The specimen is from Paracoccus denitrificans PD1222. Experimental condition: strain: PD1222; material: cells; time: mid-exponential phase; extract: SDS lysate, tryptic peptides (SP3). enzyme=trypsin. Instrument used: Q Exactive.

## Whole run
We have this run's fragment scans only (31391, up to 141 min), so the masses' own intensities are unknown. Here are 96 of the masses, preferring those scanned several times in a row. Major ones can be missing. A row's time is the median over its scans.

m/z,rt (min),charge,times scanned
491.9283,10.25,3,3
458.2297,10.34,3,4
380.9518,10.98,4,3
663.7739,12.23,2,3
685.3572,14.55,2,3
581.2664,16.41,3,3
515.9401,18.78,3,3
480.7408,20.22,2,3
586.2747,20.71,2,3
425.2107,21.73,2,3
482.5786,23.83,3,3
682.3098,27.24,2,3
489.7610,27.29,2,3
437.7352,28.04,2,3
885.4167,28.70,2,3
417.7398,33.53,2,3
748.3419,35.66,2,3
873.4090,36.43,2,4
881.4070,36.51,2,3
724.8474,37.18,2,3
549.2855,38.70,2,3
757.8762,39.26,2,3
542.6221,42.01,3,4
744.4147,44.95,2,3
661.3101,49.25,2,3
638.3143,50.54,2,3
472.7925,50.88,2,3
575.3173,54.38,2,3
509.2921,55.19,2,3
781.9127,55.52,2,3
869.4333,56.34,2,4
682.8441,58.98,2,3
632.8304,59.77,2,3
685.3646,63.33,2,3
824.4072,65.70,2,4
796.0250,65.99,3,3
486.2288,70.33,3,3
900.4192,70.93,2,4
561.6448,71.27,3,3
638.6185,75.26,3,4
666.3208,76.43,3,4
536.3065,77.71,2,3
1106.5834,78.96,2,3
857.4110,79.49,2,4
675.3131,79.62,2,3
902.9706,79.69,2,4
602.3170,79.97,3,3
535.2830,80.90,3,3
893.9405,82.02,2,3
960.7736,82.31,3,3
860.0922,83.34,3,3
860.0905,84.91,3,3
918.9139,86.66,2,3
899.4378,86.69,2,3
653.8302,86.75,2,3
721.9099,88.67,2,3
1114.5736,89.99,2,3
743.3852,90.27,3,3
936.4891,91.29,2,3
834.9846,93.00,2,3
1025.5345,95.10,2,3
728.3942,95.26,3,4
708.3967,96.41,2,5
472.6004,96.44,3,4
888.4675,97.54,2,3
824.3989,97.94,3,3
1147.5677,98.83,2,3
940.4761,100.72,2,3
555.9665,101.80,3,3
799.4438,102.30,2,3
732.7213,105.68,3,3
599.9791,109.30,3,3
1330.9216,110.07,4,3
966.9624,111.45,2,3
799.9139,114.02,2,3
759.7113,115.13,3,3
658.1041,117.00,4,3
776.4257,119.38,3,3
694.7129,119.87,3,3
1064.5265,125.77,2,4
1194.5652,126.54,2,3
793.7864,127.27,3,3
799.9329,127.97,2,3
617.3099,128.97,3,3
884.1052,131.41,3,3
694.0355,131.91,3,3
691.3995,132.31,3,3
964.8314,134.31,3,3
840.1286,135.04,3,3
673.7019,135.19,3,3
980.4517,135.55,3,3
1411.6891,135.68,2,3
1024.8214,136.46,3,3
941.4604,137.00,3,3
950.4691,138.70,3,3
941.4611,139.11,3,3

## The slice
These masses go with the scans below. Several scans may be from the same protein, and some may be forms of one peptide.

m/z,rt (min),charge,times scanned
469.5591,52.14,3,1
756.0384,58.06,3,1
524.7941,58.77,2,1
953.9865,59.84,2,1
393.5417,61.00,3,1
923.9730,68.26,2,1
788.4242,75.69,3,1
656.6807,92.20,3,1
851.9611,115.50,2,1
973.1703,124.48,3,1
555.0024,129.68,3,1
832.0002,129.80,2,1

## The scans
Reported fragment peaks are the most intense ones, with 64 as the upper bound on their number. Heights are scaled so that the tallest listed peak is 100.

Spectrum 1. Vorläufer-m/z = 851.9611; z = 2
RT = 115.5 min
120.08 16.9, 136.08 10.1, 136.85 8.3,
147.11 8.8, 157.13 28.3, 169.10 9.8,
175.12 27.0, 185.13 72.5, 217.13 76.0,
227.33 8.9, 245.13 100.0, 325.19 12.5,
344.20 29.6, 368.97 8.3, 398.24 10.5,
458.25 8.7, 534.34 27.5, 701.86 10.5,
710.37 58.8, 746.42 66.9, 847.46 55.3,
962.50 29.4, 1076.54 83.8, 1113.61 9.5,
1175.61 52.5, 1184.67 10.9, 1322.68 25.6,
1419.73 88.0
Explained peaks: 175.12: y1 +R, 534.34: y4 +FVL, 746.42: y6 +PD, 847.46: y7 +T, 962.50: y8 +D, 1076.54: y9 +N, 1175.61: y10 +V, 1322.68: y11 +F, 1419.73: y12 +P, 710.37: y12(2+), 185.13: b2 +LA, 701.86: y12-17(2+), 157.13: a2, 217.13: internal PF-28, 245.13: internal PF, 344.20: internal VPF, 120.08: F immonium
Candidate: LAVPFVNDTPDFVLR
Probability correct: 0.99

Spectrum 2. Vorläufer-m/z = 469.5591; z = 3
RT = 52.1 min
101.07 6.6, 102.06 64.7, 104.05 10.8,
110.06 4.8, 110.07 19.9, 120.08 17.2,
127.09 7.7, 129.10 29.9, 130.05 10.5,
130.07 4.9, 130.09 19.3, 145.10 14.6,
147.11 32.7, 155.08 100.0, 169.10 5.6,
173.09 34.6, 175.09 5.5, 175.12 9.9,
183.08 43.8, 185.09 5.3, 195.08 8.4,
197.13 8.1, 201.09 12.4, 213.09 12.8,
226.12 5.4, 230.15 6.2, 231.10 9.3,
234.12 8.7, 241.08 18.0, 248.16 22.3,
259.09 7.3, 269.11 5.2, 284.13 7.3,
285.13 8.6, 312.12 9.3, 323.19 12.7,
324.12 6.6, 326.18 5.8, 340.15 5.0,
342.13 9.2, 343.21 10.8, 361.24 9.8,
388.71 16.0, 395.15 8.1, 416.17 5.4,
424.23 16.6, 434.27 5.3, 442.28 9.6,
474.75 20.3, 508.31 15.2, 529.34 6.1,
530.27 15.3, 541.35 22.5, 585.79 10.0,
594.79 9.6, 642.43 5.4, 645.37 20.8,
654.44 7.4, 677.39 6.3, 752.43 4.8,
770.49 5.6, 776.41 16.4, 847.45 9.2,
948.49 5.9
Explained peaks: 147.11: y1 +K, 248.16: y2 +T, 361.24: y3 +L, 508.31: y4 +F, 645.37: y5 +H, 323.19: y5(2+), 776.41: y6 +M, 388.71: y6(2+), 847.45: y7 +A, 424.23: y7(2+), 948.49: y8 +T, 474.75: y8(2+), 201.09: b2 +EA, 129.10: y1-18, 130.09: y1-17, 230.15: y2-18, 530.27: y9-18(2+), 594.79: y10-18(2+), 183.08: b2-18, 312.12: b3-18, 102.06: a1, 173.09: a2, 213.09: internal ET-18, 231.10: internal ET, 241.08: internal EE-18, 259.09: internal EE, 269.11: internal MH, 285.13: internal HF, 340.15: internal AMH, 416.17: internal MHF, 104.05: M immonium, 110.07: H immonium, 120.08: F immonium
Candidate: EAEETAMHFLTK
Probability correct: 0.99
Looks chimeric with: LKEPANVLVVPAR, 3+, precursor 469.29. Ions: 175.12: y1, 343.21: y3, 442.28: y4, 541.35: y5, 752.43: b7

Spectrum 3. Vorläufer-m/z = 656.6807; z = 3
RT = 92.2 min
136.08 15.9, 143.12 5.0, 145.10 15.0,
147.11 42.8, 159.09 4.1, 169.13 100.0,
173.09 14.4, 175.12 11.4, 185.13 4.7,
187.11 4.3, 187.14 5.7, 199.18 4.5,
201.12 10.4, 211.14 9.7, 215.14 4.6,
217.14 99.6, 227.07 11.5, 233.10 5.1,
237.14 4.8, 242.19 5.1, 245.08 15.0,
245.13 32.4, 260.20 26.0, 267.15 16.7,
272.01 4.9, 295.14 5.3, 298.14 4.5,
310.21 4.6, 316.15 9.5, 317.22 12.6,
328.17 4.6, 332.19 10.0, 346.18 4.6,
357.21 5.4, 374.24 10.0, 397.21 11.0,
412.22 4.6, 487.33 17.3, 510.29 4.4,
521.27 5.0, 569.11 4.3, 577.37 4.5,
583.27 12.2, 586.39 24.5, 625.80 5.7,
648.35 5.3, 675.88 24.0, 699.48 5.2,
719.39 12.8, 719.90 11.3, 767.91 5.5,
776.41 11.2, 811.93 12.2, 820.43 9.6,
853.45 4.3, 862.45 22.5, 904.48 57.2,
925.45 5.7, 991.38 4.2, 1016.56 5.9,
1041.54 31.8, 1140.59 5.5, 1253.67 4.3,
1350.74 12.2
Explained peaks: 147.11: y1 +K, 260.20: y2 +L, 317.22: y3 +G, 577.37: y5 +FL, 904.48: y8 +PDD, 1041.54: y9 +H, 521.27: y9(2+), 1350.74: y12 +PLV, 675.88: y12(2+), 719.39: y13(2+) +S, 776.41: y14(2+) +N, 811.93: y15(2+) +A, 862.45: y16(2+) +T, 245.13: b2 +IM, 346.18: b3 +T, 242.19: y2-18, 853.45: y16-18(2+), 328.17: b3-18, 217.14: a2, 145.10: internal TA-28, 173.09: internal TA, 211.14: internal PL, 233.10: internal MT, 237.14: internal VH, 310.21: internal PLV, 412.22: internal NSPL
Candidate: IMTANSPLVHPDDFLGLK
Probability correct: 0.99

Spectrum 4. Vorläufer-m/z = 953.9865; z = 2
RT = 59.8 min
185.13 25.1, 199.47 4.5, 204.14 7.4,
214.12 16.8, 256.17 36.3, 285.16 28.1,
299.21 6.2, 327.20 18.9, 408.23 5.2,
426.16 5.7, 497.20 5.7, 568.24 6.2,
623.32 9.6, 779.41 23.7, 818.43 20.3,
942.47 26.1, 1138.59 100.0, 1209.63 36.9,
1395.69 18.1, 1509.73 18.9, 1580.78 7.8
Explained peaks: 204.14: y2 +GK, 408.23: y4 +GF, 623.32: y6 +NT, 779.41: y8 +GV, 942.47: y9 +Y, 1138.59: y11 +PV, 1209.63: y12 +A, 1395.69: y14 +GE, 1509.73: y15 +N, 1580.78: y16 +A, 185.13: b2 +IA, 256.17: b3 +A, 327.20: b4 +A, 299.21: a4, 214.12: internal VN, 285.16: internal AAAA
Candidate: IAAAANGEAPVYGVNTGFGK
Probability correct: 0.99

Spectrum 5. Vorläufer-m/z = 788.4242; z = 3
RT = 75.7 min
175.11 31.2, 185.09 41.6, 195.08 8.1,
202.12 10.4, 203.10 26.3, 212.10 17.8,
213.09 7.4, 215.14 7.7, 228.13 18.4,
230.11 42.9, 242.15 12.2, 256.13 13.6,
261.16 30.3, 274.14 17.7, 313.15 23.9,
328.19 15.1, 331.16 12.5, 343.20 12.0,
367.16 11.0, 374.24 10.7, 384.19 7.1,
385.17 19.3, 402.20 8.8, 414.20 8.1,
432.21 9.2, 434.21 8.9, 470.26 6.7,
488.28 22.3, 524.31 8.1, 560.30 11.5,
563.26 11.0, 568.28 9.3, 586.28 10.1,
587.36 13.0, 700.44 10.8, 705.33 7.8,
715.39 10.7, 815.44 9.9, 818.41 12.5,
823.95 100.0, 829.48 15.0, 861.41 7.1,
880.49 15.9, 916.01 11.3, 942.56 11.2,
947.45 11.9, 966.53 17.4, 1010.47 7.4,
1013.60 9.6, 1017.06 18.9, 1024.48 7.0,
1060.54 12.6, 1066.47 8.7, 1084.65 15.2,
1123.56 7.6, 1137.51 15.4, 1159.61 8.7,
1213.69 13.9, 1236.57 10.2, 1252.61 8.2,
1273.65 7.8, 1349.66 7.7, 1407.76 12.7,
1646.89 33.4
Explained peaks: 261.16: y2 +NK, 374.24: y3 +L, 488.28: y4 +N, 587.36: y5 +V, 700.44: y6 +I, 829.48: y7 +E, 942.56: y8 +I, 1013.60: y9 +A, 1084.65: y10 +A, 1213.69: y11 +E, 1407.76: y13 +GH, 1646.89: y16 +PAA, 823.95: y16(2+), 880.49: y17(2+) +I, 916.01: y18(2+) +A, 966.53: y19(2+) +T, 1017.06: y20(2+) +T, 203.10: b2 +TT, 331.16: b3 +Q, 432.21: b4 +T, 815.44: y16-17(2+), 185.09: b2-18, 313.15: b3-18, 414.20: b4-18, 586.28: b6-18, 175.11: a2, 202.12: internal TQ-28, 212.10: internal TQ-18, 228.13: internal NL, 230.11: internal TQ, 256.13: internal TTA-18, 274.14: internal TTA, 402.20: internal QTTA, 434.21: internal PAAGH, 563.26: internal PAAGHE
Candidate: TTQTTAIPAAGHEAAIEIVNLNK
Probability correct: 0.99

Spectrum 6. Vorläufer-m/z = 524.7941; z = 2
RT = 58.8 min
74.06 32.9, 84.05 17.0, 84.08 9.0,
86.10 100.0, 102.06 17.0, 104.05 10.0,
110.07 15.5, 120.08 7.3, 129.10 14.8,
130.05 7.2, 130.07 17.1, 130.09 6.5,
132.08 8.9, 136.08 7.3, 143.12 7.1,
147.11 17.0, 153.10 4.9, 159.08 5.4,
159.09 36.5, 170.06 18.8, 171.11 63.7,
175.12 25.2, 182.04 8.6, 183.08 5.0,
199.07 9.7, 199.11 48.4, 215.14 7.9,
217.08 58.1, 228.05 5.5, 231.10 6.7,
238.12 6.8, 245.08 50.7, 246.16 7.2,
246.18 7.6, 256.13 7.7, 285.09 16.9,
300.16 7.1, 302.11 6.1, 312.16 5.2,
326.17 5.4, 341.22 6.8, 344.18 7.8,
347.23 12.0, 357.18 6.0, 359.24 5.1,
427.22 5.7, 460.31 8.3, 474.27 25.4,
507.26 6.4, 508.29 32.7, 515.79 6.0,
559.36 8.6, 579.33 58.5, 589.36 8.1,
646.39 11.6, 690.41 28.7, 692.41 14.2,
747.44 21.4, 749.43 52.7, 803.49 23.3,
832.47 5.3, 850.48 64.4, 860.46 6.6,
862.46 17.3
Explained peaks: 175.12: y1 +R, 508.29: y4 +GYL, 579.33: y5 +A, 692.41: y6 +L, 749.43: y7 +G, 850.48: y8 +T, 474.27: y9(2+) +P, 199.11: b2 +TP, 300.16: b3 +T, 357.18: b4 +G, 832.47: y8-18, 74.06: a1, 171.11: a2, 515.79: precursor-18(2+), 159.08: internal TG, 238.12: internal PTG-18, 256.13: internal PTG, 86.10: L/I immonium, 136.08: Y immonium
Candidate: TPTGLAGYLR
Probability correct: 0.99

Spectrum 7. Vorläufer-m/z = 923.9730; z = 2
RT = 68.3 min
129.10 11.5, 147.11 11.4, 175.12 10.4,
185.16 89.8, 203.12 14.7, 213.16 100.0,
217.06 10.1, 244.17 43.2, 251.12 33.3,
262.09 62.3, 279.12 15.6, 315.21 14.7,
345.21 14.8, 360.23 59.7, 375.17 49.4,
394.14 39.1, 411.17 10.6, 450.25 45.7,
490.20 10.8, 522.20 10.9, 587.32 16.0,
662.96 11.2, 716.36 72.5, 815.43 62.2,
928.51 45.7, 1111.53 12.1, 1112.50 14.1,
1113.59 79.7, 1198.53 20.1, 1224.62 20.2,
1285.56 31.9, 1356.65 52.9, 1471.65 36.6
Explained peaks: 147.11: y1 +K, 244.17: y2 +P, 345.21: y3 +T, 587.32: y5 +QN, 716.36: y6 +E, 815.43: y7 +V, 928.51: y8 +I, 1113.59: y10 +GQ, 213.16: b2 +VI, 360.23: b3 +F, 129.10: y1-18, 1224.62: y11-17, 185.16: a2, 251.12: internal FM-28, 279.12: internal FM, 394.14: internal FMD, 522.20: internal FMDQ
Candidate: VIFMDQGQIVEQNTPK
Probability correct: 0.99

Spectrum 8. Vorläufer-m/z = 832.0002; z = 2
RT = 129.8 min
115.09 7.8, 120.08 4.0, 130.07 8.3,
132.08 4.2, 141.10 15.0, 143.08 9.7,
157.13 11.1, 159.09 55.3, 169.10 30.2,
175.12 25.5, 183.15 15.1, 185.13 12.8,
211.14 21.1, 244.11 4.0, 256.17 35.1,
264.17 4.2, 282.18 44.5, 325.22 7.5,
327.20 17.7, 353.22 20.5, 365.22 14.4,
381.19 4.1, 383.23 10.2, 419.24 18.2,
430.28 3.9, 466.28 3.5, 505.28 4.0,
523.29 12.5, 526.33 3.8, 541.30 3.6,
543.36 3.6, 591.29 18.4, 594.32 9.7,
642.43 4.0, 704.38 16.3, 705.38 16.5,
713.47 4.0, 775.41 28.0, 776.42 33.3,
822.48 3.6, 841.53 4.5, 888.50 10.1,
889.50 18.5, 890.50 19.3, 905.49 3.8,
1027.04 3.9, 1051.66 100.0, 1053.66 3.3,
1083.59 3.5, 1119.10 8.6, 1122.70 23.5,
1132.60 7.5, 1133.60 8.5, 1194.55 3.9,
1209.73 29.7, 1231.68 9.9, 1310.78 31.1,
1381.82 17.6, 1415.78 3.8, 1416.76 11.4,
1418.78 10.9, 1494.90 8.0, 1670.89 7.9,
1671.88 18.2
Explained peaks: 175.12: y1 +R, 430.28: y4 +AAL, 543.36: y5 +I, 642.43: y6 +V, 713.47: y7 +A, 841.53: y8 +Q, 1051.66: y10 +PL, 526.33: y10(2+), 1122.70: y11 +A, 1209.73: y12 +S, 1310.78: y13 +T, 1381.82: y14 +A, 1494.90: y15 +L, 169.10: b2 +AP, 282.18: b3 +L, 353.22: b4 +A, 541.30: b6 +TS, 822.48: b9 +APL, 264.17: b3-18, 523.29: b6-18, 594.32: b7-18, 141.10: a2, 325.22: a4, 157.13: internal LA-28, 183.15: internal PL-28, 185.13: internal LA, 211.14: internal PL, 383.23: internal PLAT
Candidate: APLATSAPLQAVIAALR
Probability correct: 0.99
Looks chimeric with: AALALTAAHPELAQGWIALGDMLR, 3+, precursor 830.45. Ions: 143.08: b2, 256.17: b3, 327.20: b4, 419.24: y3, 591.29: y5, 775.41: y7, 888.50: y8

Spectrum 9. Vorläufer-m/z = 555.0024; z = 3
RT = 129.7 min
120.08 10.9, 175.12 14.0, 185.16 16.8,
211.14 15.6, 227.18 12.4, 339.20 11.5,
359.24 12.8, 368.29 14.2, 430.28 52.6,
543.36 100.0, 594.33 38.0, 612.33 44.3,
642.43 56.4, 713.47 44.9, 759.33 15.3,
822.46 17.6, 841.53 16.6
The same neutral mass as scan 8, at another charge and at about the same time. Shared peaks include that scan's b9, y1, y4, y5, y6, y7 and y8.
Explained peaks: 175.12: y1 +R, 359.24: y3 +AL, 430.28: y4 +A, 543.36: y5 +I, 642.43: y6 +V, 713.47: y7 +A, 841.53: y8 +Q, 612.33: b7, 822.46: b9 +PL, 594.33: b7-18, 211.14: internal PL, 339.20: internal PLQ
Candidate: APLATSAPLQAVIAALR
Probability correct: 0.99

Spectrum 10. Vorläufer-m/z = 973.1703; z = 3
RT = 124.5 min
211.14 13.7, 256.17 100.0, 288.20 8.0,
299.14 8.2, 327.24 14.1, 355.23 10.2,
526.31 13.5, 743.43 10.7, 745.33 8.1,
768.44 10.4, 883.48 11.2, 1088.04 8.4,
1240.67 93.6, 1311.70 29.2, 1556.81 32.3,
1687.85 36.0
Explained peaks: 288.20: y2 +LR, 526.31: y4 +HT, 768.44: y6 +EI, 1240.67: y10, 1311.70: y11 +A, 1556.81: y14 +GST, 1687.85: y15 +M, 1088.04: y20(2+), 256.17: b3 +AAL, 355.23: b4 +V, 743.43: b8, 327.24: a4
Candidate: AALVTSSLSTDAIMGSTAPFLDEIHTLR
Probability correct: 0.90

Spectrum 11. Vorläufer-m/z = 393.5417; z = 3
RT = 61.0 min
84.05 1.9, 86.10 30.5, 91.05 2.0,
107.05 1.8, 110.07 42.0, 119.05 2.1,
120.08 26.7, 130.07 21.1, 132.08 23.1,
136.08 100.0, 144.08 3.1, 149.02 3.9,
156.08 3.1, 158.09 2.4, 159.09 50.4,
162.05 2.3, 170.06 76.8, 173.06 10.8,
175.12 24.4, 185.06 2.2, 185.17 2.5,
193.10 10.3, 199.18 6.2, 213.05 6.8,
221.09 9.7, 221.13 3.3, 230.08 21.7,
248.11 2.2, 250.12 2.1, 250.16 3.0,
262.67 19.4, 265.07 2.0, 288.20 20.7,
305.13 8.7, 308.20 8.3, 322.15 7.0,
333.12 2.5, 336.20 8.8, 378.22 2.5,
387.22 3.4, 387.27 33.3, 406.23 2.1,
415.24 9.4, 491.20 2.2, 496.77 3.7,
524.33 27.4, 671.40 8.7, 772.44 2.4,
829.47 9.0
Explained peaks: 175.12: y1 +R, 288.20: y2 +L, 387.27: y3 +V, 524.33: y4 +H, 262.67: y4(2+), 671.40: y5 +F, 336.20: y5(2+), 772.44: y6 +T, 829.47: y7 +G, 415.24: y7(2+), 496.77: y8(2+) +Y, 158.09: y1-17, 406.23: y7-18(2+), 322.15: a2, 193.10: internal YG-28, 221.09: internal YG, 86.10: L/I immonium, 110.07: H immonium, 120.08: F immonium, 136.08: Y immonium, 159.09: W immonium
Candidate: WYGTFHVLR
Probability correct: 0.99

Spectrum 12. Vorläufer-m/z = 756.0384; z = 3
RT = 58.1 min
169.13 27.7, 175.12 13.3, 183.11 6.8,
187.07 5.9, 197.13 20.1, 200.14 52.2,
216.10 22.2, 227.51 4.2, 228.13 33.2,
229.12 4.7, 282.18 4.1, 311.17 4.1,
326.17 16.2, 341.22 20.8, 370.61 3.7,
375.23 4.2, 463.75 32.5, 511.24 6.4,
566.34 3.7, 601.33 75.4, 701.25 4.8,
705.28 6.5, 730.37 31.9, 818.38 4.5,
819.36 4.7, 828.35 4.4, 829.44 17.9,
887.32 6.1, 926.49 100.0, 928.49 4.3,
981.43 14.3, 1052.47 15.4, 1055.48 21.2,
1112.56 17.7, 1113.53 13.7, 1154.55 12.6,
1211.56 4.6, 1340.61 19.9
Explained peaks: 175.12: y1 +R, 375.23: y3 +TV, 601.33: y5 +PE, 730.37: y6 +E, 829.44: y7 +V, 926.49: y8 +P, 463.75: y8(2+), 1112.56: y10 +GE, 228.13: b2 +NL, 341.22: b3 +I, 1055.48: b9, 1154.55: b10 +V, 1211.56: b11 +G, 1340.61: b12 +E, 981.43: b8-17, 200.14: a2, 169.13: internal PV-28, 187.07: internal GE, 197.13: internal PV, 229.12: internal VE, 326.17: internal EPV
Candidate: NLILSHC[+57.0215]C[+57.0215]GVGEPVEPETVR
Probability correct: 0.99

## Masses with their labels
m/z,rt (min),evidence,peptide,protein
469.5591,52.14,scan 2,EAEETAMHFLTK,L-aspartate ABC transporter ATP-binding protein / L-glutamine ABC transporter ATP-binding protein / L-glutamate ABC transporter ATP-binding protein / L-asparagine ABC transporter ATP-binding protein (A1B064)
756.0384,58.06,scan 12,NLILSHC[+57.0215]C[+57.0215]GVGEPVEPETVR,hutH
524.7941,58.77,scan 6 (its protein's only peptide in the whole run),TPTGLAGYLR,Nicotinamidase (A1B0B9) (rests on one peptide)
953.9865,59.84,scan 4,IAAAANGEAPVYGVNTGFGK,hutH
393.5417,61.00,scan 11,WYGTFHVLR,L-aspartate ABC transporter ATP-binding protein / L-glutamine ABC transporter ATP-binding protein / L-glutamate ABC transporter ATP-binding protein / L-asparagine ABC transporter ATP-binding protein (A1B064)
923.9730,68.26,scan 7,VIFMDQGQIVEQNTPK,L-aspartate ABC transporter ATP-binding protein / L-glutamine ABC transporter ATP-binding protein / L-glutamate ABC transporter ATP-binding protein / L-asparagine ABC transporter ATP-binding protein (A1B064)
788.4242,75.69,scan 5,TTQTTAIPAAGHEAAIEIVNLNK,L-aspartate ABC transporter ATP-binding protein / L-glutamine ABC transporter ATP-binding protein / L-glutamate ABC transporter ATP-binding protein / L-asparagine ABC transporter ATP-binding protein (A1B064)
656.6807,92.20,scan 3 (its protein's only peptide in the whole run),IMTANSPLVHPDDFLGLK,"TRAP dicarboxylate transporter, DctP subunit (A1B9J2) (rests on one peptide)"
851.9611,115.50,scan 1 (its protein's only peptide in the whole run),LAVPFVNDTPDFVLR,Putative sulfonate/nitrate transport system substrate-binding protein (A1B9N9) (rests on one peptide)
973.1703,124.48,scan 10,AALVTSSLSTDAIMGSTAPFLDEIHTLR,hutH
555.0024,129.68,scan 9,APLATSAPLQAVIAALR,hutH
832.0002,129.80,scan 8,APLATSAPLQAVIAALR,hutH

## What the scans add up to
- Scans 2, 5, 7 and 11: 4 peptides of L-aspartate ABC transporter ATP-binding protein / L-glutamine ABC transporter ATP-binding protein / L-glutamate ABC transporter ATP-binding protein / L-asparagine ABC transporter ATP-binding protein (Pden_0796, A1B064). These scans cover residues 2-33, 127-138 and 221-236 of its 257 residues.
- Scans 4, 8, 9, 10 and 12: 4 peptides of Histidine ammonia-lyase (hutH, A1AZX9). These scans cover residues 43-62, 79-98, 218-245 and 455-471 of its 513 residues.